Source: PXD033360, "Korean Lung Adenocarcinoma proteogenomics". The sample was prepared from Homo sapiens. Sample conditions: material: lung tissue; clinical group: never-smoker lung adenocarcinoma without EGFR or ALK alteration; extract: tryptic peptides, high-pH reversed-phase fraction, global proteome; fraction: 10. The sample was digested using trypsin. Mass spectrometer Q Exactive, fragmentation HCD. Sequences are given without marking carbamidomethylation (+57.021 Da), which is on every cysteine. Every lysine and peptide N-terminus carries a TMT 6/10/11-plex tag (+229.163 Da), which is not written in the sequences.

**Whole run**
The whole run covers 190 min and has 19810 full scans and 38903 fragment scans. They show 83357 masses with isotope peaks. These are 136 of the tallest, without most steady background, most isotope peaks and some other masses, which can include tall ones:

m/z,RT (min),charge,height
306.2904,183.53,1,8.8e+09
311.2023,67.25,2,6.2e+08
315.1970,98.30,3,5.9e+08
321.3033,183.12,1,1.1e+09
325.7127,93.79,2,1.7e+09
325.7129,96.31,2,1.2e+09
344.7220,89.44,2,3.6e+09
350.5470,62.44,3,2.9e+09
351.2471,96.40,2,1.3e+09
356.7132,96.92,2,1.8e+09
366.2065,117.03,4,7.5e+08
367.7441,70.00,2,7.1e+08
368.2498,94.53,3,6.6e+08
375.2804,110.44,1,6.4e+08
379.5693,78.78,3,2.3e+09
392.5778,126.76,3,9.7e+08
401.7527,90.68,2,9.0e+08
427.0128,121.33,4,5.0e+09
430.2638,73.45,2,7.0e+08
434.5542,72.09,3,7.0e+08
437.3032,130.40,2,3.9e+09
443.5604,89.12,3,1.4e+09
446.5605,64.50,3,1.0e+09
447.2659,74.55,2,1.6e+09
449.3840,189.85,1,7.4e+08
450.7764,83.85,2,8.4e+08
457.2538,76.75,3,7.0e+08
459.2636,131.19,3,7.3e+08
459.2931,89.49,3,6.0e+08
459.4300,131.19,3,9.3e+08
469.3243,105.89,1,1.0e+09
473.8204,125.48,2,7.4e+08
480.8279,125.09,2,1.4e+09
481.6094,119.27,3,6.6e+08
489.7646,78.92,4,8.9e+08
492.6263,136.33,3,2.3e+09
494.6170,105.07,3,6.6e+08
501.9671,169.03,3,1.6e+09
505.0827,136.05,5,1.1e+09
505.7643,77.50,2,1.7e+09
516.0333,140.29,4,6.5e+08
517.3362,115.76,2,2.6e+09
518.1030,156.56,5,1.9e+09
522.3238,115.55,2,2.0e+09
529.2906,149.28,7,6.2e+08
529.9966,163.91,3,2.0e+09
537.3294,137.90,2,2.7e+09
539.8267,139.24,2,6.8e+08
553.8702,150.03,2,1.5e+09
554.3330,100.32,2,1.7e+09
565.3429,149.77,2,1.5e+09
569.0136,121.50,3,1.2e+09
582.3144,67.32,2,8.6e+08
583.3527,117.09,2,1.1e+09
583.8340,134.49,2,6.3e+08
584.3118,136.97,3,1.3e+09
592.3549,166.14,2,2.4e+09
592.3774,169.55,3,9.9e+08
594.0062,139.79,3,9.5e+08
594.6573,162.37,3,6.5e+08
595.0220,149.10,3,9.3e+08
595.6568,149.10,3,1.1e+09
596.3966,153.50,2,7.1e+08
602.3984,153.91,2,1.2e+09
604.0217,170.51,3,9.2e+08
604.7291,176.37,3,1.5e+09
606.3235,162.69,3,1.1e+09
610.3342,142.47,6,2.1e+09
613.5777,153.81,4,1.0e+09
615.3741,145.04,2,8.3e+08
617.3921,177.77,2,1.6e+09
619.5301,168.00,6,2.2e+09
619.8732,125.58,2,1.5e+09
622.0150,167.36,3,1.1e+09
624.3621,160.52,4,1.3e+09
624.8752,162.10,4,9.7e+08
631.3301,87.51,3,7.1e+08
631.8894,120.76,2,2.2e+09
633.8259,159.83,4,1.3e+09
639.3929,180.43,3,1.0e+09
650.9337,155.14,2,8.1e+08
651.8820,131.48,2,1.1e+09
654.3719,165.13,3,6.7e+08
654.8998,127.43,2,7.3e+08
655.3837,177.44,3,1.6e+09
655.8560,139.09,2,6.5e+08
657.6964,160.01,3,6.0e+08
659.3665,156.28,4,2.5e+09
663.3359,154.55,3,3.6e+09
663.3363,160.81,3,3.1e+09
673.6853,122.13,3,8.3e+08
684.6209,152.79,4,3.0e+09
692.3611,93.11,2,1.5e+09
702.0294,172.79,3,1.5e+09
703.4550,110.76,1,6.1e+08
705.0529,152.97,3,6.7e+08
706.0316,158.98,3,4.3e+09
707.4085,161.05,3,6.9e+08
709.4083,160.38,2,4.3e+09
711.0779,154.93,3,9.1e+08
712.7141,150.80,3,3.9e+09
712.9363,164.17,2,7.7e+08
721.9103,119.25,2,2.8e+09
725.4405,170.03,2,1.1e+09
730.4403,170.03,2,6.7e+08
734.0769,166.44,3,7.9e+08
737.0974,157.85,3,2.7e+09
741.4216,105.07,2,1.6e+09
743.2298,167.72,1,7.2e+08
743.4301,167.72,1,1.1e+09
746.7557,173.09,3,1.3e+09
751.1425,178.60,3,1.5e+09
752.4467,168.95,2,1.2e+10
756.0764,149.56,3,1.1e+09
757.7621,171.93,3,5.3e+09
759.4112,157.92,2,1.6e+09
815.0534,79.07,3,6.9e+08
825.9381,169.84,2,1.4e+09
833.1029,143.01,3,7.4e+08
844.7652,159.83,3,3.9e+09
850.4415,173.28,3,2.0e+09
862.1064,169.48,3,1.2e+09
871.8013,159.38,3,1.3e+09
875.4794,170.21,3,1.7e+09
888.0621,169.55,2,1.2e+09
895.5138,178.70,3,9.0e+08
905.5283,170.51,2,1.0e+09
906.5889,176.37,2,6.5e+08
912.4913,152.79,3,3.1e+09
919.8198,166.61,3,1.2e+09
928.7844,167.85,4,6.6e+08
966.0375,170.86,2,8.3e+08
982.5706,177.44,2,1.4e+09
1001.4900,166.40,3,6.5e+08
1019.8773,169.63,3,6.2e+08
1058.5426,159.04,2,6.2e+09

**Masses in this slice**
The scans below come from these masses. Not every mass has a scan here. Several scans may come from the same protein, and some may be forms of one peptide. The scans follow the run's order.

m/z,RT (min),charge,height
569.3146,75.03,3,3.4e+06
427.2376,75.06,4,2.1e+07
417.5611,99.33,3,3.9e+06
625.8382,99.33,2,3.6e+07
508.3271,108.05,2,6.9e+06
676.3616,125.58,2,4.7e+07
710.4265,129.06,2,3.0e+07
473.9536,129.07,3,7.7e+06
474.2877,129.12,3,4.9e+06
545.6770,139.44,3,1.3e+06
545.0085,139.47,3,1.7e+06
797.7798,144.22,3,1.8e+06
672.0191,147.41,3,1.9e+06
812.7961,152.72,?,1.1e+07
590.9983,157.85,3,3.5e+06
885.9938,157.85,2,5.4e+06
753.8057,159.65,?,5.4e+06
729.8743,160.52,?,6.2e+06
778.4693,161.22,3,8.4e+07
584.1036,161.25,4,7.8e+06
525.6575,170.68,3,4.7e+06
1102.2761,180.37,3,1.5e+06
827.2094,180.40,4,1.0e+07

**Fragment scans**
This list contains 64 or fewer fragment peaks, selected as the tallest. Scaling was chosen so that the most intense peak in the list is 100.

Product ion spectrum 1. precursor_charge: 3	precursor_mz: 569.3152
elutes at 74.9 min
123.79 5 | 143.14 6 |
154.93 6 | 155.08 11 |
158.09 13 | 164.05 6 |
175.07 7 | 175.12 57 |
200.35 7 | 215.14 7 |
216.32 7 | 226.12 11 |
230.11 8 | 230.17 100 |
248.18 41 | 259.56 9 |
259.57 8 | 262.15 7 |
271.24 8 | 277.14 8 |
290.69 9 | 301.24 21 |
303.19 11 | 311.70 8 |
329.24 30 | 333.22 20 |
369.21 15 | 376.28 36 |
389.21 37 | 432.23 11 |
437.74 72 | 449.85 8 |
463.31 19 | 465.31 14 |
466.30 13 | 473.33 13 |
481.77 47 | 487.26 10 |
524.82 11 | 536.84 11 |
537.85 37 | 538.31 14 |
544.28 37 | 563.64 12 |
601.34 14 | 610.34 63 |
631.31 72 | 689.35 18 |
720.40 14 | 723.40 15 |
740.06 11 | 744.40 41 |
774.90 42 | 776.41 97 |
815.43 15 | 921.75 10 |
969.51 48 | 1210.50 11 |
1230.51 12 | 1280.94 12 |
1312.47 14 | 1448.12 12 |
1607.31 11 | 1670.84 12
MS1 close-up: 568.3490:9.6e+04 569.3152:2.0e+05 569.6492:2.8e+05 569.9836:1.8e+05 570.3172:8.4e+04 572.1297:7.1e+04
Annotated peaks: 155.08 [GP internal]; 158.09 [y1-NH3]; 175.12 [y1]; 226.12 [PQ internal]; 230.17 [cleaved tag]; 262.15 [y2]; 301.24 [a1]; 303.19 [b3-NH3²⁺]; 311.70 [b3²⁺]; 329.24 [b1]; 369.21 [b4²⁺]; 389.21 [b5-NH3²⁺]; 437.74 [b6-NH3²⁺]; 466.30 [b2]; 481.77 [b7²⁺]; 487.26 [y4]; 538.31 [b8²⁺]; 544.28 [y5]; 563.64 [precursor-NH3³⁺]; 601.34 [b10-H2O²⁺]; 610.34 [b10²⁺]; 631.31 [y6]; 689.35 [y13²⁺]; 720.40 [b4-NH3]; 744.40 [y7]; 815.43 [y8]; 969.51 [y10]
Peptide: VHRDGPALSGPQSR
Estimated probability: 99%
Source protein: Thymidine phosphorylase (TYMP, P19971)

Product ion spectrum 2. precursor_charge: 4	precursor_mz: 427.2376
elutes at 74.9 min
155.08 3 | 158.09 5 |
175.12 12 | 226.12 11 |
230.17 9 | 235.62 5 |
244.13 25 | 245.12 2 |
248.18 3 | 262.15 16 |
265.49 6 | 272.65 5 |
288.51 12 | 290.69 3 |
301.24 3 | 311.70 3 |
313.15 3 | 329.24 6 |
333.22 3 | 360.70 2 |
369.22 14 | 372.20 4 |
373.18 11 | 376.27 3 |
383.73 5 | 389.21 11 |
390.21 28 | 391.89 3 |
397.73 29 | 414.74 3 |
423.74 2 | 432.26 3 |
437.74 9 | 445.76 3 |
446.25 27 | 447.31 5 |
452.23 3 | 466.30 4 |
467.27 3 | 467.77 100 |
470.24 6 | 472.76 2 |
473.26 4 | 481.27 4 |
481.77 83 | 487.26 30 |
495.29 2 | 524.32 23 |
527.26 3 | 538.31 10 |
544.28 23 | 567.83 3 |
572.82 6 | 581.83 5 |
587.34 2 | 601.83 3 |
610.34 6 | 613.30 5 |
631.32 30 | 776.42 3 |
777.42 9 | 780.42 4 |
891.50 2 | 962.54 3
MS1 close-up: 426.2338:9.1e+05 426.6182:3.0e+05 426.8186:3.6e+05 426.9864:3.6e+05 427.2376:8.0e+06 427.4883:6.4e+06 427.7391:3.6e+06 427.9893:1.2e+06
Same neutral mass as scan 1, at another charge and at about the same time. Recurring here: that scan's b7²⁺, b8²⁺, b10²⁺, y1, y2, y4, y5 and y6.
Annotated peaks: 155.08 [GP internal]; 158.09 [y1-NH3]; 175.12 [y1]; 226.12 [PQ internal]; 230.17 [cleaved tag]; 235.62 [y4-NH3²⁺]; 244.13 [y4²⁺]; 245.12 [y2-NH3]; 262.15 [y2]; 265.49 [b5³⁺]; 272.65 [y5²⁺]; 301.24 [a1]; 311.70 [b3²⁺]; 313.15 [PQS internal]; 329.24 [b1]; 360.70 [b4-NH3²⁺]; 369.22 [b4²⁺]; 372.20 [y3-H2O]; 373.18 [y3-NH3]; 389.21 [b5-NH3²⁺]; 390.21 [y3]; 397.73 [b5²⁺]; 437.74 [b6-NH3²⁺]; 446.25 [b6²⁺]; 466.30 [b2]; 470.24 [y4-NH3]; 472.76 [b7-H2O²⁺]; 473.26 [b7-NH3²⁺]; 481.77 [b7²⁺]; 487.26 [y4]; 527.26 [y5-NH3]; 538.31 [b8²⁺]; 544.28 [y5]; 572.82 [b9-H2O²⁺]; 581.83 [b9²⁺]; 610.34 [b10²⁺]; 613.30 [y6-H2O]; 631.32 [y6]; 777.42 [b5-NH3]; 891.50 [b6]; 962.54 [b7]
Peptide: VHRDGPALSGPQSR
Estimated probability: 99%
Source protein: Thymidine phosphorylase (TYMP, P19971)

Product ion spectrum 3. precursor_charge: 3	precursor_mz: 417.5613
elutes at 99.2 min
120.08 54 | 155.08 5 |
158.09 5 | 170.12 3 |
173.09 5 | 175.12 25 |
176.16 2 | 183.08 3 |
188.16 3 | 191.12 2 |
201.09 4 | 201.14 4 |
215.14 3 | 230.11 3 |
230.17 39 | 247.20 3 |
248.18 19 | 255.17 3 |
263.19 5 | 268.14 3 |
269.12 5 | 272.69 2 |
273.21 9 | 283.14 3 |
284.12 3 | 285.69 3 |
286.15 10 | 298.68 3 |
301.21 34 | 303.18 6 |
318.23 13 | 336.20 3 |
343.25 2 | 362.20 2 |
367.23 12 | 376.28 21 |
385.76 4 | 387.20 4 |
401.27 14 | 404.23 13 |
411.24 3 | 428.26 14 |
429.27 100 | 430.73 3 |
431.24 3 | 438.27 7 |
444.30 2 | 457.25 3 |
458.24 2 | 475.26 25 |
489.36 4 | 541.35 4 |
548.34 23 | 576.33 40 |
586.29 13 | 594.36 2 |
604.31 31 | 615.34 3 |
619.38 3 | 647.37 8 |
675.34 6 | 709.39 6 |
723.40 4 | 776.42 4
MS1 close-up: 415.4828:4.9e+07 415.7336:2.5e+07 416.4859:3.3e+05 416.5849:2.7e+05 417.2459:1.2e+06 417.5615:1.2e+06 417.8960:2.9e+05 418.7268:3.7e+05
Annotated peaks: 120.08 [immonium F]; 155.08 [AT-H2O internal]; 158.09 [y1-NH3]; 173.09 [AT internal]; 175.12 [y1]; 183.08 [AE-H2O internal]; 201.09 [AE internal]; 230.11 [TQ internal]; 230.17 [cleaved tag]; 273.21 [a1]; 286.15 [y2-NH3]; 301.21 [b1]; 303.18 [y2]; 387.20 [y3-NH3]; 401.27 [a2]; 404.23 [y3]; 429.27 [b2]; 457.25 [y4-H2O]; 458.24 [y4-NH3]; 475.26 [y4]; 548.34 [a3]; 576.33 [b3]; 586.29 [y5-H2O]; 604.31 [y5]; 619.38 [a4]; 647.37 [b4]; 675.34 [y6]; 776.42 [b5]
Peptide: AQFAEATQR
Estimated probability: 99%
Source protein: E3 UFM1-protein ligase 1 (UFL1, O94874)

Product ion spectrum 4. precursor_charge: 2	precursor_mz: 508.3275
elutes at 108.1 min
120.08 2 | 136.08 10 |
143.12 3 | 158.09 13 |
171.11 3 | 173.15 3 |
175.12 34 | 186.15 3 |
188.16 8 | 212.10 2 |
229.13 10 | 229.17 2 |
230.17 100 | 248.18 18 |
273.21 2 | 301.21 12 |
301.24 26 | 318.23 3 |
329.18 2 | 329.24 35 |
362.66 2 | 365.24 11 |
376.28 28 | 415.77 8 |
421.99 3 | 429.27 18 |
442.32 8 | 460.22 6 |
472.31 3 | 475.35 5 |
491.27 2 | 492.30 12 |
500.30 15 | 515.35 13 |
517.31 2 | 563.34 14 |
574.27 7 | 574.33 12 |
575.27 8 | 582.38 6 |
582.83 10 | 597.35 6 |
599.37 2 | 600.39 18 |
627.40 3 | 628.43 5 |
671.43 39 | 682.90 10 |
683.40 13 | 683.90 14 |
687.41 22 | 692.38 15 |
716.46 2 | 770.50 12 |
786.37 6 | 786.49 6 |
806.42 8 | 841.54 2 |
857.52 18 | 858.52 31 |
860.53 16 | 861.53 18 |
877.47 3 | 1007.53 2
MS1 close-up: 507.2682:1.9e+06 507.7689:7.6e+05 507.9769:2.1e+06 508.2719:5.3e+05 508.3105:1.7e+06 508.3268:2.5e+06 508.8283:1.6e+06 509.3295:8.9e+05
Annotated peaks: 158.09 [y1-NH3]; 175.12 [y1]; 229.13 [y2-NH3]; 230.17 [cleaved tag]; 301.24 [a1]; 329.18 [GTAV internal]; 329.24 [b1]; 442.32 [b2]; 517.31 [y5]; 574.33 [y6]; 582.38 [b4-H2O]; 600.39 [b4]; 671.43 [b5]; 687.41 [y7]; 770.50 [b6]; 841.54 [b7]
Peptide: VIGTAVAR
Estimated probability: 99%
Source protein: Guanine nucleotide exchange factor VAV2 (VAV2, P52735)

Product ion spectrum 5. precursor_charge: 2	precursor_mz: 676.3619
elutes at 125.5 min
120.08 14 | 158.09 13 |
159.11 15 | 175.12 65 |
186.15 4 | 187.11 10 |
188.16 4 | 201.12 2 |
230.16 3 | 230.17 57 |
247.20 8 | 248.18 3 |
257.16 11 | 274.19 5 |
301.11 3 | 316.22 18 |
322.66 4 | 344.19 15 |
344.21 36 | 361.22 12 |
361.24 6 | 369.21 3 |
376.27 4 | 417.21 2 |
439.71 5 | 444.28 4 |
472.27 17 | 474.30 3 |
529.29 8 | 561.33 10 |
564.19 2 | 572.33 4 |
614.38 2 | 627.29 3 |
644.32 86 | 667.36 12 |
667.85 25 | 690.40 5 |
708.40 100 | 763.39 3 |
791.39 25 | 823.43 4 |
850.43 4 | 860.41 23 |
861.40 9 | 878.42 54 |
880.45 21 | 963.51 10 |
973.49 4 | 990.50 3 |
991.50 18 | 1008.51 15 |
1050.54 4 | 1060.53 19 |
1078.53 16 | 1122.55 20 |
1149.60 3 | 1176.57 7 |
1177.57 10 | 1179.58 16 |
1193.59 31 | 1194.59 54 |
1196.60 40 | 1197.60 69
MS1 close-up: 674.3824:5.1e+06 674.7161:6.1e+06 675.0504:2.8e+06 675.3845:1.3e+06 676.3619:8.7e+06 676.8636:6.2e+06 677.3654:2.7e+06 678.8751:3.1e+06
Annotated peaks: 120.08 [immonium F]; 158.09 [y1-NH3]; 159.11 [SV-CO internal]; 175.12 [y1]; 187.11 [SV internal]; 201.12 [SL internal]; 230.17 [cleaved tag]; 257.16 [y2-NH3]; 274.19 [y2]; 301.11 [QGD internal]; 316.22 [a1]; 344.19 [y3-NH3]; 344.21 [b1]; 361.22 [y3]; 444.28 [a2]; 472.27 [b2]; 474.30 [y4]; 529.29 [b3]; 561.33 [y5]; 627.29 [b4-NH3]; 644.32 [b4]; 667.36 [precursor-H2O²⁺]; 667.85 [precursor-NH3²⁺]; 690.40 [y6-H2O]; 708.40 [y6]; 763.39 [a5]; 791.39 [b5]; 823.43 [y7]; 850.43 [a6]; 860.41 [b6-H2O]; 878.42 [b6]; 880.45 [y8]; 963.51 [a7]; 973.49 [b7-H2O]; 990.50 [y9-H2O]; 991.50 [b7]; 1008.51 [y9]; 1050.54 [a8]; 1060.53 [b8-H2O]; 1078.53 [b8]
Peptide: NQGDFSLSVR
Estimated probability: 99%
Source protein: Tyrosine-protein phosphatase non-receptor type 6 (PTPN6, P29350)

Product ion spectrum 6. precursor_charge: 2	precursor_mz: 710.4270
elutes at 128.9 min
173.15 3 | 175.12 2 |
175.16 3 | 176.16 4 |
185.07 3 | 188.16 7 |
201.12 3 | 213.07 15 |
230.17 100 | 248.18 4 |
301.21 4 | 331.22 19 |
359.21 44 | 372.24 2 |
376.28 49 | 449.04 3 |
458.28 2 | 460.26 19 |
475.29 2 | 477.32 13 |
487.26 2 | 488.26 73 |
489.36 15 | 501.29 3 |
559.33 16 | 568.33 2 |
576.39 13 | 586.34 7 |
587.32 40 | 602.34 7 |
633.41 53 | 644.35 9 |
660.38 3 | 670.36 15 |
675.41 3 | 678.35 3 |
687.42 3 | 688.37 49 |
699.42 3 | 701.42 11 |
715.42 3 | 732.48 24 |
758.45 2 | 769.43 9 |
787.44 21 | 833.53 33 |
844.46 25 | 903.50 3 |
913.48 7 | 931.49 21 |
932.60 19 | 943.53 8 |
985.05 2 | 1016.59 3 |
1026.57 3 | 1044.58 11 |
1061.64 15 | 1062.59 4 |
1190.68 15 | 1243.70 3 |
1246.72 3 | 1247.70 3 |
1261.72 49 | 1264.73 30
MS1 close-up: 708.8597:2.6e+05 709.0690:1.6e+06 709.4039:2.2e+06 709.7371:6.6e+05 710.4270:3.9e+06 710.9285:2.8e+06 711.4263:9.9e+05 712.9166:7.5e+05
Annotated peaks: 201.12 [VT internal]; 230.17 [cleaved tag]; 331.22 [a1]; 359.21 [b1]; 376.28 [y1]; 460.26 [a2]; 488.26 [b2]; 489.36 [y2]; 559.33 [a3]; 576.39 [y3]; 587.32 [b3]; 633.41 [y4]; 660.38 [a4]; 670.36 [b4-H2O]; 688.37 [b4]; 701.42 [precursor-H2O²⁺]; 732.48 [y5]; 769.43 [b5-H2O]; 787.44 [b5]; 833.53 [y6]; 844.46 [b6]; 903.50 [a7]; 913.48 [b7-H2O]; 931.49 [b7]; 932.60 [y7]; 1026.57 [b8-H2O]; 1044.58 [b8]; 1061.64 [y8]
Peptide: EEVTVGSLK
Estimated probability: 99%
Source protein: Stimulator of interferon genes protein (STING1, Q86WV6)

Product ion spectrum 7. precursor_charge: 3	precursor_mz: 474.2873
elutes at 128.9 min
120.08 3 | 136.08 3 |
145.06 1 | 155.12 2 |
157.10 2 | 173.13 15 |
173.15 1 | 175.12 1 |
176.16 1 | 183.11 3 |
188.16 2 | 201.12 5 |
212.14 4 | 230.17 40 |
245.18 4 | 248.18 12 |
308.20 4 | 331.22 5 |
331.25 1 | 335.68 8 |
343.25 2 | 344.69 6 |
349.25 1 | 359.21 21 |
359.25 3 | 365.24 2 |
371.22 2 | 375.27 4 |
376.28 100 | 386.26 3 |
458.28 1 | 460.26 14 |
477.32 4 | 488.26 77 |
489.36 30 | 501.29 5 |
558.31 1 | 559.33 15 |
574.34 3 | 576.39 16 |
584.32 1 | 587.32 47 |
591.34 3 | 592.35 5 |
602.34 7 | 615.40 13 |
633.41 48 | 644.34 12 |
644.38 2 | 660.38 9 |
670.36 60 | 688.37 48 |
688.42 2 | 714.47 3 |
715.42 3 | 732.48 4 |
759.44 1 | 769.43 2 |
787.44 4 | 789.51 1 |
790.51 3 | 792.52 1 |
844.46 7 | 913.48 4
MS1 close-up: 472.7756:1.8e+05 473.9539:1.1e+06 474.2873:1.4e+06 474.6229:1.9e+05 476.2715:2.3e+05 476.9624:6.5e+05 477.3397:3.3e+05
Annotated peaks: 145.06 [GS internal]; 157.10 [VG internal]; 173.13 [VT-CO internal]; 183.11 [VT-H2O internal]; 201.12 [VT internal]; 230.17 [cleaved tag]; 245.18 [y2²⁺]; 308.20 [y4-H2O²⁺]; 331.22 [a1]; 359.21 [b1]; 359.25 [y1-NH3]; 376.28 [y1]; 460.26 [a2]; 488.26 [b2]; 489.36 [y2]; 559.33 [a3]; 576.39 [y3]; 587.32 [b3]; 615.40 [y4-H2O]; 633.41 [y4]; 660.38 [a4]; 670.36 [b4-H2O]; 688.37 [b4]; 714.47 [y5-H2O]; 732.48 [y5]; 759.44 [a5]; 769.43 [b5-H2O]; 787.44 [b5]; 844.46 [b6]; 913.48 [b7-H2O]
Peptide: EEVTVGSLK picked at isotope +1
Estimated probability: 99%
Source protein: Stimulator of interferon genes protein (STING1, Q86WV6)

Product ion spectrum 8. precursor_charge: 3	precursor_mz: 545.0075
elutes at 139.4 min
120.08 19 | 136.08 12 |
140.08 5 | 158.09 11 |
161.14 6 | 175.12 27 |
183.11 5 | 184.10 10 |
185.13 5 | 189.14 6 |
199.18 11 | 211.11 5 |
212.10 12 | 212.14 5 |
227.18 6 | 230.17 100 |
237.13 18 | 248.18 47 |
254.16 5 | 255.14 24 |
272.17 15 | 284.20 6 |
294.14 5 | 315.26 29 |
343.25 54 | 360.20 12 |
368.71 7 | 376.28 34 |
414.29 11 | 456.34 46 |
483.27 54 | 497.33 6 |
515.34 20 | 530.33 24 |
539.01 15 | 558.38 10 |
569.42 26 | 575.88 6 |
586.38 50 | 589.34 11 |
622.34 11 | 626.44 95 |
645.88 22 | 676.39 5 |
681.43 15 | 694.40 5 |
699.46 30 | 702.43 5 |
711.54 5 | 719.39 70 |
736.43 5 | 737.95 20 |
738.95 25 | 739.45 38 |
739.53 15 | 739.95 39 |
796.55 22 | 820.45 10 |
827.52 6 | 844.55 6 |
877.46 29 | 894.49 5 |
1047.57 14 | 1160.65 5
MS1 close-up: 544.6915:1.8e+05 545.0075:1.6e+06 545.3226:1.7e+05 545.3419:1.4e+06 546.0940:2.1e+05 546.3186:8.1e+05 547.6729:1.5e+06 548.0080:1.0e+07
Annotated peaks: 158.09 [y1-NH3]; 175.12 [y1]; 199.18 [LL-CO internal]; 212.10 [PN internal]; 227.18 [LL internal]; 230.17 [cleaved tag]; 254.16 [y2-H2O]; 255.14 [y2-NH3]; 272.17 [y2]; 284.20 [LLG internal]; 315.26 [a1]; 343.25 [b1]; 360.20 [y6-NH3²⁺]; 368.71 [y6²⁺]; 456.34 [b2]; 483.27 [y4]; 539.01 [precursor-H2O³⁺]; 569.42 [b3]; 575.88 [b9²⁺]; 589.34 [y11²⁺]; 622.34 [y5-NH3]; 626.44 [b4]; 645.88 [y12²⁺]; 681.43 [b11²⁺]; 711.54 [a5]; 719.39 [y6-NH3]; 736.43 [y6]; 739.53 [b5]; 796.55 [b6]; 820.45 [y7-NH3]; 877.46 [y8-NH3]; 894.49 [y8]; 1047.57 [y10-NH3]; 1160.65 [y11-NH3]
Peptide: ILLGLGTPRPNPR
Estimated probability: 99%
Source protein: Tuberin (TSC2, P49815)

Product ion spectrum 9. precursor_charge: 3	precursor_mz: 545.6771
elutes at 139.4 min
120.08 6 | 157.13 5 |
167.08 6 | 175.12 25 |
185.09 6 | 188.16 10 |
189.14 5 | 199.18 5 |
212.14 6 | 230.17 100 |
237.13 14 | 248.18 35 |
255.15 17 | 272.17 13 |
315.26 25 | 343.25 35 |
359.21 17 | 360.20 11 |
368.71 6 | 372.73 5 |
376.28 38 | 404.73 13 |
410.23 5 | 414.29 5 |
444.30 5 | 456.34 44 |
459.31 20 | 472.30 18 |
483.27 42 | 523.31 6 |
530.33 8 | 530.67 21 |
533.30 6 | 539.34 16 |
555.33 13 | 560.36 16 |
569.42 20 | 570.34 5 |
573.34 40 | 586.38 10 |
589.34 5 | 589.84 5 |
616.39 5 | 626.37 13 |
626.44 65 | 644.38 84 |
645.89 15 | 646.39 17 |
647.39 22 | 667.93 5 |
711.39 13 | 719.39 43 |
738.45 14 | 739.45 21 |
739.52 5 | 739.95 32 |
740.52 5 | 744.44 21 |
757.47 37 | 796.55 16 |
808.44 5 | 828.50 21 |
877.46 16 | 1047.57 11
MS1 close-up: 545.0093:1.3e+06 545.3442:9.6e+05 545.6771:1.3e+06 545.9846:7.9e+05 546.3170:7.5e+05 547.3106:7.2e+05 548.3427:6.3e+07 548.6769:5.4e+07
Annotated peaks: 175.12 [y1]; 230.17 [cleaved tag]; 255.15 [y2-NH3]; 272.17 [y2]; 315.26 [a1]; 343.25 [b1]; 360.20 [y6-NH3²⁺]; 368.71 [y6²⁺]; 410.23 [y7-H2O²⁺]; 456.34 [b2]; 483.27 [y4]; 569.42 [b3]; 589.34 [y11²⁺]; 589.84 [y11²⁺ M+1]; 626.44 [b4]; 645.89 [y12²⁺]; 646.39 [y12²⁺ M+1]; 719.39 [y6-NH3]; 739.52 [b5]; 796.55 [b6]; 877.46 [y8-NH3]; 1047.57 [y10-NH3]
Peptide: ILLGLGTPRPNPR picked at isotope +2
Estimated probability: 99%
Source protein: Tuberin (TSC2, P49815)

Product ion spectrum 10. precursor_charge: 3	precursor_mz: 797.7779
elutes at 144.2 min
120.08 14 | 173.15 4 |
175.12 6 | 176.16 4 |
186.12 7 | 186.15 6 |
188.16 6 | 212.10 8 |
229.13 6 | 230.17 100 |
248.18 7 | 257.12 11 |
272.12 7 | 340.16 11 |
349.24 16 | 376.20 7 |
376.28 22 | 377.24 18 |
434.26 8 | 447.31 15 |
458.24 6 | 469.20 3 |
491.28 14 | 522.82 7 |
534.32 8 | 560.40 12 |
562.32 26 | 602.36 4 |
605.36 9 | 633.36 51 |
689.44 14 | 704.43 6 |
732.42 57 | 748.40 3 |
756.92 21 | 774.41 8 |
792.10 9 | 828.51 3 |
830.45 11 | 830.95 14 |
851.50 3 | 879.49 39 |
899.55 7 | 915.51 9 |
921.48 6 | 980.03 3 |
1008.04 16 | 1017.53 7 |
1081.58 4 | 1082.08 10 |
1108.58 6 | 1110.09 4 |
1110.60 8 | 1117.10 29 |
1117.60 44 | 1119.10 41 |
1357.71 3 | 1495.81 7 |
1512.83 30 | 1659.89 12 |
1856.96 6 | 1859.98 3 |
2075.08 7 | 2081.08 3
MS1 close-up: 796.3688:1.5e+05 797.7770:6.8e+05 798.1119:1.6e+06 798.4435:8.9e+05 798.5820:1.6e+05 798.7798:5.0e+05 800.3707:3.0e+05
Annotated peaks: 120.08 [immonium F]; 212.10 [PN internal]; 230.17 [cleaved tag]; 257.12 [GGAA internal]; 340.16 [PNQ internal]; 349.24 [a1]; 376.28 [y1]; 377.24 [b1]; 434.26 [b2]; 447.31 [y2]; 458.24 [VFPN internal]; 469.20 [PNQE internal]; 491.28 [b3]; 522.82 [y7²⁺]; 534.32 [a4]; 560.40 [y3]; 562.32 [b4]; 605.36 [a5]; 633.36 [b5]; 689.44 [y4]; 704.43 [a6]; 732.42 [b6]; 748.40 [y11-NH3²⁺]; 756.92 [y11²⁺]; 792.10 [precursor-NH3³⁺]; 828.51 [y5-NH3]; 830.45 [y12²⁺]; 830.95 [y12²⁺ M+1]; 851.50 [a7]; 879.49 [b7]; 899.55 [y6-NH3]; 915.51 [y14²⁺]; 1008.04 [y17²⁺]; 1495.81 [y11-NH3]; 1512.83 [y11]; 1659.89 [y12]
Peptide: FGGAAVFPNQEQARELAK
Estimated probability: 99%
Source protein: Thymidine phosphorylase (TYMP, P19971)

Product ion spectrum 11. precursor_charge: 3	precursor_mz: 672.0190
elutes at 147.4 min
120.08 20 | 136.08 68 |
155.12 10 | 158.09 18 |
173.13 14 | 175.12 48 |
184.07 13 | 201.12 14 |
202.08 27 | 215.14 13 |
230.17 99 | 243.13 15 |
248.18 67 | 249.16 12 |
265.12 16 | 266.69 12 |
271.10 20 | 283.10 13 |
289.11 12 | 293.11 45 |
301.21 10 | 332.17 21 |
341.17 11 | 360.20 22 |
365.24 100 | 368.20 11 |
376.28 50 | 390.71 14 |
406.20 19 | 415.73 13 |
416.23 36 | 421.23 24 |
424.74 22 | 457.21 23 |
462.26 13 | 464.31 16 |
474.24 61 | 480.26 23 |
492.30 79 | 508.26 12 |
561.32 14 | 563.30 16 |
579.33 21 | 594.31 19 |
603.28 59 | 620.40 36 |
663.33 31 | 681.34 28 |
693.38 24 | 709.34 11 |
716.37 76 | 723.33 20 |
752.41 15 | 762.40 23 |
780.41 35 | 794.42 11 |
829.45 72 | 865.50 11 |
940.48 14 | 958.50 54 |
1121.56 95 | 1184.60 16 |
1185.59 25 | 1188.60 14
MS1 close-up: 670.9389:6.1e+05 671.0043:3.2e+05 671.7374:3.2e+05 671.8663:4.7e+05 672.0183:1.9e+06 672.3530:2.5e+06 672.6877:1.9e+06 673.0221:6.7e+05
Annotated peaks: 136.08 [immonium Y]; 158.09 [y1-NH3]; 173.13 [SI-CO internal]; 175.12 [y1]; 184.07 [SN-H2O internal]; 201.12 [SI internal]; 202.08 [SN internal]; 215.14 [EL-CO internal]; 230.17 [cleaved tag]; 243.13 [EL internal]; 265.12 [YE-CO internal]; 271.10 [SNS-H2O internal]; 289.11 [SNS internal]; 293.11 [YE internal]; 360.20 [y3]; 406.20 [IYE internal]; 457.21 [y4-NH3]; 464.31 [a2]; 474.24 [y4]; 492.30 [b2]; 561.32 [b3-H2O]; 579.33 [b3]; 603.28 [y5]; 693.38 [b4]; 716.37 [y6]; 752.41 [a5]; 762.40 [b5-H2O]; 780.41 [b5]; 829.45 [y7]; 940.48 [y8-H2O]; 958.50 [y8]; 1121.56 [y9]; 1185.59 [b8]
Peptide: VYSNSIYELLENGQR
Estimated probability: 99%
Source protein: Stimulator of interferon genes protein (STING1, Q86WV6)

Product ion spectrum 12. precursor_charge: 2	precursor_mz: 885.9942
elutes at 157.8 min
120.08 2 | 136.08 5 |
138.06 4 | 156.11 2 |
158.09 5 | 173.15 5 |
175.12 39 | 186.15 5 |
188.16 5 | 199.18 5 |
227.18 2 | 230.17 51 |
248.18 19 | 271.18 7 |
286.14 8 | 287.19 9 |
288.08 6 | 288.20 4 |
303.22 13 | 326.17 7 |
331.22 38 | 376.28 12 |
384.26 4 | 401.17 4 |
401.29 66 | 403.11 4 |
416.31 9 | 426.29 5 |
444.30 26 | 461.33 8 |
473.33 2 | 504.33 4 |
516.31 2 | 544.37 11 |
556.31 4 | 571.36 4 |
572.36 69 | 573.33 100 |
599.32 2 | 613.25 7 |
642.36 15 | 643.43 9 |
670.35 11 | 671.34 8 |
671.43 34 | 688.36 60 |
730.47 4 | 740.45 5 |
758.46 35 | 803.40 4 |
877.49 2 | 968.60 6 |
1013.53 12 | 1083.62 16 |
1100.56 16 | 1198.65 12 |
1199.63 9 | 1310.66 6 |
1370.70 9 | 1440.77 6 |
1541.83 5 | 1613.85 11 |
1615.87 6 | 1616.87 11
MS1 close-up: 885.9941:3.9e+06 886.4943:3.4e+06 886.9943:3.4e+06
Annotated peaks: 158.09 [y1-NH3]; 175.12 [y1]; 199.18 [LI-CO internal]; 227.18 [LI internal]; 230.17 [cleaved tag]; 271.18 [y2-NH3]; 286.14 [GDL internal]; 288.08 [DN[+0.9840]G internal]; 288.20 [y2]; 303.22 [a1]; 326.17 [PLD internal]; 331.22 [b1]; 384.26 [y3-NH3]; 401.17 [LDN[+0.9840]G internal]; 401.29 [y3]; 403.11 [DN[+0.9840]GD internal]; 416.31 [a2]; 426.29 [b2-H2O]; 444.30 [b2]; 516.31 [y4]; 544.37 [a3]; 556.31 [y5-NH3]; 572.36 [b3]; 573.33 [y5]; 613.25 [PLDN[+0.9840]GD internal]; 643.43 [a4]; 670.35 [y6-H2O]; 671.43 [b4]; 688.36 [y6]; 730.47 [a5]; 740.45 [b5-H2O]; 758.46 [b5]; 803.40 [y7]; 877.49 [precursor-NH3²⁺]; 968.60 [b7]; 1013.53 [y9]; 1083.62 [b8]; 1100.56 [y10]; 1198.65 [b9]; 1199.63 [y11]; 1310.66 [y12-NH3]; 1370.70 [b11]; 1440.77 [y13]
Peptide: TLQVSPLDN[+0.9840]GDLIR
Estimated probability: 99%
Source protein: Tyrosine-protein phosphatase non-receptor type 6 (PTPN6, P29350)

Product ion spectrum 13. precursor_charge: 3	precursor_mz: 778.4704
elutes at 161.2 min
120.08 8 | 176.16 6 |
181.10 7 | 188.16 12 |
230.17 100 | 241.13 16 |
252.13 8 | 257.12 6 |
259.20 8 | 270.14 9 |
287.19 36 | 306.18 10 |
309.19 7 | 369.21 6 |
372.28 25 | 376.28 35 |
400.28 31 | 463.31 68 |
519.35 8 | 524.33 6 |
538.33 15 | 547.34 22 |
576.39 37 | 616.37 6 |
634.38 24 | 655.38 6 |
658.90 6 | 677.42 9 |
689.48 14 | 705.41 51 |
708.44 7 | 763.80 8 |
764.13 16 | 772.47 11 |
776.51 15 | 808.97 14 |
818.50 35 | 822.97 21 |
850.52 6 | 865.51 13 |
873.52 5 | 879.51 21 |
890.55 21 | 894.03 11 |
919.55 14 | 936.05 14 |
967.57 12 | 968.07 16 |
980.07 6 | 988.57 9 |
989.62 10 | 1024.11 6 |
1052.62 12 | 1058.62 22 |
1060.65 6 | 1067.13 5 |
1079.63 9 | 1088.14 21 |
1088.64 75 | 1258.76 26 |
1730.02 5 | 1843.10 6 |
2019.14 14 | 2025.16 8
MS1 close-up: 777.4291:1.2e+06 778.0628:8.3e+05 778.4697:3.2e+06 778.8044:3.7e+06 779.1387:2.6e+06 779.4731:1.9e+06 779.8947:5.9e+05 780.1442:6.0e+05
Annotated peaks: 120.08 [immonium F]; 230.17 [cleaved tag]; 252.13 [PTA-H2O internal]; 259.20 [a1]; 270.14 [PTA internal]; 287.19 [b1]; 369.21 [PTAV internal]; 372.28 [a2]; 376.28 [y1]; 400.28 [b2]; 463.31 [y2]; 519.35 [a3]; 538.33 [b8²⁺]; 547.34 [b3]; 576.39 [y3]; 616.37 [b4-H2O]; 634.38 [b4]; 677.42 [a5]; 689.48 [y4]; 705.41 [b5]; 772.47 [precursor-H2O³⁺]; 776.51 [y5]; 818.50 [b6]; 822.97 [b14²⁺]; 850.52 [y14²⁺]; 873.52 [y6-NH3]; 879.51 [b15²⁺]; 890.55 [y6]; 894.03 [y15²⁺]; 919.55 [b7]; 936.05 [b16²⁺]; 967.57 [y16²⁺]; 968.07 [y16²⁺ M+1]; 989.62 [y7]; 1024.11 [y17²⁺]; 1058.62 [b8-NH3]; 1060.65 [y8]; 1258.76 [y10]
Peptide: GLFSAITRPTAVNSLISK
Estimated probability: 99%
Source protein: E3 UFM1-protein ligase 1 (UFL1, O94874)

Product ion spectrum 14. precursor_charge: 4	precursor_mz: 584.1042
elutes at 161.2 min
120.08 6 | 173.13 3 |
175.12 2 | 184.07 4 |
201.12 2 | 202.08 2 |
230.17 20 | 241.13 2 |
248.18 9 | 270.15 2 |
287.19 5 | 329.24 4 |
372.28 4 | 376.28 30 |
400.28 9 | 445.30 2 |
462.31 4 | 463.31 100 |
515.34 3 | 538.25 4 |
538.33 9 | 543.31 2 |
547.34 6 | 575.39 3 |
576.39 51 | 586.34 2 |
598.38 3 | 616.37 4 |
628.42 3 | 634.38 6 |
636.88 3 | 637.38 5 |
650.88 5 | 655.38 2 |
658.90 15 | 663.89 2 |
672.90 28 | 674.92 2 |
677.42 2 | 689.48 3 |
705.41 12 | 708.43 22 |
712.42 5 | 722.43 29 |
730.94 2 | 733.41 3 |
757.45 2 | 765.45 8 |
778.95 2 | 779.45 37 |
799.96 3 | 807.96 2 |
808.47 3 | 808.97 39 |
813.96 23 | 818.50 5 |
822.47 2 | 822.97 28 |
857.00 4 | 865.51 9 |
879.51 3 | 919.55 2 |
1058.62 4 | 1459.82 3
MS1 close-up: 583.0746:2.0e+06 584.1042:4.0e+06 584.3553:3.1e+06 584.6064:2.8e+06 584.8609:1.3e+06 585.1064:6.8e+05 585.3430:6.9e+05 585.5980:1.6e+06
Same neutral mass as scan 13, in a different charge state and at about the same time. Recurring here: scan 13's b7, b8²⁺, b14²⁺, b15²⁺, y1, y2, y3 and y4.
Annotated peaks: 120.08 [immonium F]; 173.13 [SL-CO internal]; 184.07 [NS-H2O internal]; 201.12 [SL internal]; 202.08 [NS internal]; 230.17 [cleaved tag]; 270.15 [PTA internal]; 287.19 [b1]; 372.28 [a2]; 376.28 [y1]; 400.28 [b2]; 445.30 [y2-H2O]; 463.31 [y2]; 538.33 [b8²⁺]; 547.34 [b3]; 576.39 [y3]; 616.37 [b4-H2O]; 634.38 [b4]; 637.38 [b10²⁺]; 663.89 [b11-H2O²⁺]; 672.90 [b11²⁺]; 677.42 [a5]; 689.48 [y4]; 705.41 [b5]; 722.43 [b12²⁺]; 779.45 [b13²⁺]; 813.96 [b14-H2O²⁺]; 818.50 [b6]; 822.97 [b14²⁺]; 879.51 [b15²⁺]; 919.55 [b7]; 1058.62 [b8-NH3]
Peptide: GLFSAITRPTAVNSLISK
Estimated probability: 99%
Source protein: E3 UFM1-protein ligase 1 (UFL1, O94874)

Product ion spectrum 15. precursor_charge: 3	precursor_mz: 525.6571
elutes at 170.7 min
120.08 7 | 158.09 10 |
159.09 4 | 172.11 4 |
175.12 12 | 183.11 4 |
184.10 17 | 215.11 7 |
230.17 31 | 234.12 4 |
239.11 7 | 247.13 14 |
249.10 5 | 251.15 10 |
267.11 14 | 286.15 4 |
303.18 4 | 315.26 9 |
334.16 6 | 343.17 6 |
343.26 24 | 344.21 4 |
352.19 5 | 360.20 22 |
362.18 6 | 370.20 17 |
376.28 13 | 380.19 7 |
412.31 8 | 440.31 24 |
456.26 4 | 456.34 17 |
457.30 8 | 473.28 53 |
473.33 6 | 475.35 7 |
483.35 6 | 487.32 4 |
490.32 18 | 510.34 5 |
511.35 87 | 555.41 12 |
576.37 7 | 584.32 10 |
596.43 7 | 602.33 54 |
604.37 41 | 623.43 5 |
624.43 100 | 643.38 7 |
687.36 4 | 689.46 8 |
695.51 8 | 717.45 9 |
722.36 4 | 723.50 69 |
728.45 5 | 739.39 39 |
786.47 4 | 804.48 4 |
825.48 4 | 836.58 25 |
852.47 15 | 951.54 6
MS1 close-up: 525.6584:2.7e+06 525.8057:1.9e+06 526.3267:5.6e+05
Annotated peaks: 158.09 [y1-NH3]; 175.12 [y1]; 215.11 [y2-NH3]; 230.17 [cleaved tag]; 239.11 [HE-CO internal]; 249.10 [HE-H2O internal]; 251.15 [LH internal]; 267.11 [HE internal]; 286.15 [y3-NH3]; 303.18 [y3]; 343.17 [y4-NH3]; 360.20 [y4]; 362.18 [LHE-H2O internal]; 370.20 [y7²⁺]; 380.19 [LHE internal]; 412.31 [a2]; 440.31 [b2]; 456.26 [y5-NH3]; 473.28 [y5]; 483.35 [a3]; 487.32 [b7²⁺]; 511.35 [b3]; 584.32 [y6-H2O]; 596.43 [a4]; 602.33 [y6]; 624.43 [b4]; 695.51 [a5]; 722.36 [y7-NH3]; 723.50 [b5]; 739.39 [y7]; 836.58 [b6]; 852.47 [y8]; 951.54 [y9]
Peptide: PLALVLHELGAGR
Estimated probability: 99%
Source protein: Thymidine phosphorylase (TYMP, P19971)

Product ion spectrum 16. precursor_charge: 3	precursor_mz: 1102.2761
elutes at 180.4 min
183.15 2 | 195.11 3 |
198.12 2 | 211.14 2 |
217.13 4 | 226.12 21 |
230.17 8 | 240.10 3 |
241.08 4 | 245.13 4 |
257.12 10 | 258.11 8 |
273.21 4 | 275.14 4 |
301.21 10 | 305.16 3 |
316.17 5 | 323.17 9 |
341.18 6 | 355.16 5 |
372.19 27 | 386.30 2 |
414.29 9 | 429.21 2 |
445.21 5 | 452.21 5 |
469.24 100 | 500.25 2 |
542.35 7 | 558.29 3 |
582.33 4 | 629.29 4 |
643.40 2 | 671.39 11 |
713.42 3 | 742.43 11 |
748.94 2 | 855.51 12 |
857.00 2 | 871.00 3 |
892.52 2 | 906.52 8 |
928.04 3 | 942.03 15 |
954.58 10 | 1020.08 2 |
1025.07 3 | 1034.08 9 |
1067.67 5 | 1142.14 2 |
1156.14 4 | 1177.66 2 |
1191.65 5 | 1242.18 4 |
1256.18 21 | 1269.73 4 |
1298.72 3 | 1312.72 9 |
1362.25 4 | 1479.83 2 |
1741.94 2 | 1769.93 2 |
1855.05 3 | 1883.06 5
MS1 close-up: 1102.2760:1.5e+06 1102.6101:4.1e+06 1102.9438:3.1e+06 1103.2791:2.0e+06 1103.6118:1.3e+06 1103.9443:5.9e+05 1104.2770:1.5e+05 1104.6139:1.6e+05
Annotated peaks: 183.15 [LP-CO internal]; 195.11 [PP internal]; 198.12 [PQ-CO internal]; 211.14 [LP internal]; 217.13 [PF-CO internal]; 226.12 [PQ internal]; 230.17 [cleaved tag]; 245.13 [PF internal]; 257.12 [y2-H2O]; 258.11 [y2-NH3]; 273.21 [a1]; 275.14 [y2]; 301.21 [b1]; 316.17 [APF internal]; 323.17 [PPQ internal]; 355.16 [y3-NH3]; 372.19 [y3]; 386.30 [a2]; 414.29 [b2]; 429.21 [PSPF internal]; 445.21 [PFAE internal]; 452.21 [y4-NH3]; 469.24 [y4]; 500.25 [PSPFA internal]; 542.35 [b3]; 558.29 [PFAEL internal]; 582.33 [y5]; 629.29 [PSPFAE internal]; 643.40 [a4]; 671.39 [b4]; 713.42 [b11²⁺]; 742.43 [b5]; 748.94 [b12²⁺]; 855.51 [b6]; 871.00 [b14²⁺]; 906.52 [b15²⁺]; 942.03 [b16²⁺]; 954.58 [b7]; 1025.07 [b18-H2O²⁺]; 1034.08 [b18²⁺]; 1067.67 [b8]; 1156.14 [b20²⁺]; 1191.65 [b21²⁺]; 1256.18 [b22²⁺]; 1269.73 [b10]; 1312.72 [b23²⁺]; 1362.25 [b24²⁺]; 1479.83 [b12-NH3]; 1883.06 [b16]
Peptide: ALQEALVLSDRAPFAAPSPFAELVLPPQQ
Estimated probability: 99%
Source protein: Thymidine phosphorylase (TYMP, P19971)

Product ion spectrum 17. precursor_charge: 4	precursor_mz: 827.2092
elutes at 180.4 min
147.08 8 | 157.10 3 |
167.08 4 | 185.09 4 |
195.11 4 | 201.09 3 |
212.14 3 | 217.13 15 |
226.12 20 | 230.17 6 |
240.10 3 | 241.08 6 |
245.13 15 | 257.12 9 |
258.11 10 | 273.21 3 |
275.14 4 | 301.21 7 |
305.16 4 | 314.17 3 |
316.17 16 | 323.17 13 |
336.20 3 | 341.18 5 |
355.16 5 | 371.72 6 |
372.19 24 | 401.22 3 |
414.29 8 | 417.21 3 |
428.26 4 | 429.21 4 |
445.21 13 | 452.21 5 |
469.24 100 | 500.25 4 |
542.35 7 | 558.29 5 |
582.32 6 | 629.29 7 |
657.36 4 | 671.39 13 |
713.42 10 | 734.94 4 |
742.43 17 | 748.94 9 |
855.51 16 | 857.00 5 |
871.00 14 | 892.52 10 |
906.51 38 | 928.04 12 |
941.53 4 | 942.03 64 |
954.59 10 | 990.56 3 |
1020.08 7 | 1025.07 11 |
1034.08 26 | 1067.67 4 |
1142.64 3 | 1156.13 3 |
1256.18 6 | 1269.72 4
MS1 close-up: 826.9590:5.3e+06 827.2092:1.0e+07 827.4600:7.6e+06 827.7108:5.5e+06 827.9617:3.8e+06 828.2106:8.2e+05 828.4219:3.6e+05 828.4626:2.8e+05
Annotated peaks: 147.08 [y1]; 157.10 [PS-CO internal]; 167.08 [PS-H2O internal]; 185.09 [PS internal]; 195.11 [PP internal]; 201.09 [EA internal]; 217.13 [PF-CO internal]; 226.12 [PQ internal]; 230.17 [cleaved tag]; 245.13 [PF internal]; 257.12 [y2-H2O]; 258.11 [y2-NH3]; 273.21 [a1]; 275.14 [y2]; 301.21 [b1]; 314.17 [EAL internal]; 316.17 [APF internal]; 323.17 [PPQ internal]; 355.16 [y3-NH3]; 372.19 [y3]; 414.29 [b2]; 429.21 [PSPF internal]; 445.21 [PFAE internal]; 452.21 [y4-NH3]; 469.24 [y4]; 500.25 [PSPFA internal]; 542.35 [b3]; 558.29 [PFAEL internal]; 582.32 [y5]; 629.29 [PSPFAE internal]; 657.36 [PFAELV internal]; 671.39 [b4]; 713.42 [b11²⁺]; 742.43 [b5]; 748.94 [b12²⁺]; 855.51 [b6]; 871.00 [b14²⁺]; 906.51 [b15²⁺]; 942.03 [b16²⁺]; 954.59 [b7]; 990.56 [b17²⁺]; 1025.07 [b18-H2O²⁺]; 1034.08 [b18²⁺]; 1067.67 [b8]; 1156.13 [b20²⁺]; 1256.18 [b22²⁺]; 1269.72 [b10]
Peptide: ALQEALVLSDRAPFAAPSPFAELVLPPQQ picked at isotope +1
Estimated probability: 99%
Source protein: Thymidine phosphorylase (TYMP, P19971)

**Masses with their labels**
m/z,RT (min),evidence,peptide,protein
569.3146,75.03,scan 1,VHRDGPALSGPQSR,TYMP
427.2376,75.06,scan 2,VHRDGPALSGPQSR,TYMP
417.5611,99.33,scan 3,AQFAEATQR,UFL1
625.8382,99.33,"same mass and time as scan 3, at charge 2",AQFAEATQR,UFL1
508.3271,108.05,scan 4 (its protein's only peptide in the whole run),VIGTAVAR,VAV2 (rests on one peptide)
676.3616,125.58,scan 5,NQGDFSLSVR,PTPN6
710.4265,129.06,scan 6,EEVTVGSLK,STING1
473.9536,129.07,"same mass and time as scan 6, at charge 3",EEVTVGSLK,STING1
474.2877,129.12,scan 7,EEVTVGSLK picked at isotope +1,STING1
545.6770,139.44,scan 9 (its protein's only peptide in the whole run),ILLGLGTPRPNPR picked at isotope +2,TSC2 (rests on one peptide)
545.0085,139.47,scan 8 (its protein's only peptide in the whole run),ILLGLGTPRPNPR,TSC2 (rests on one peptide)
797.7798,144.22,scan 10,FGGAAVFPNQEQARELAK,TYMP
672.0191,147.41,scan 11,VYSNSIYELLENGQR,STING1
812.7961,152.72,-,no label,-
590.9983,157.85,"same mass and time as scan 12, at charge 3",TLQVSPLDN[+0.9840]GDLIR,PTPN6
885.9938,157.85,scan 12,TLQVSPLDN[+0.9840]GDLIR,PTPN6
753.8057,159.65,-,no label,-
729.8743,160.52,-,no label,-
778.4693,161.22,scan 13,GLFSAITRPTAVNSLISK,UFL1
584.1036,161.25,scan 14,GLFSAITRPTAVNSLISK,UFL1
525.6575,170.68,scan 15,PLALVLHELGAGR,TYMP
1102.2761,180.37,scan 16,ALQEALVLSDRAPFAAPSPFAELVLPPQQ,TYMP
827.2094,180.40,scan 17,ALQEALVLSDRAPFAAPSPFAELVLPPQQ picked at isotope +1,TYMP

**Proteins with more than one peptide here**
- Scans 1, 2, 10, 15, 16 and 17: 4 peptides of Thymidine phosphorylase (TYMP, P19971). These scans cover residues 236-253, 396-408 and 440-482 of its 482 residues.
- Scans 3, 13 and 14: 2 peptides of E3 UFM1-protein ligase 1 (UFL1, O94874). These scans cover residues 18-26 and 192-209 of its 794 residues.
- Scans 5 and 12: 2 peptides of Tyrosine-protein phosphatase non-receptor type 6 (PTPN6, P29350). These scans cover residues 35-44 and 394-407 of its 595 residues.
- Scans 6, 7 and 11: 2 peptides of Stimulator of interferon genes protein (STING1, Q86WV6). These scans cover residues 239-253 and 339-347 of its 379 residues.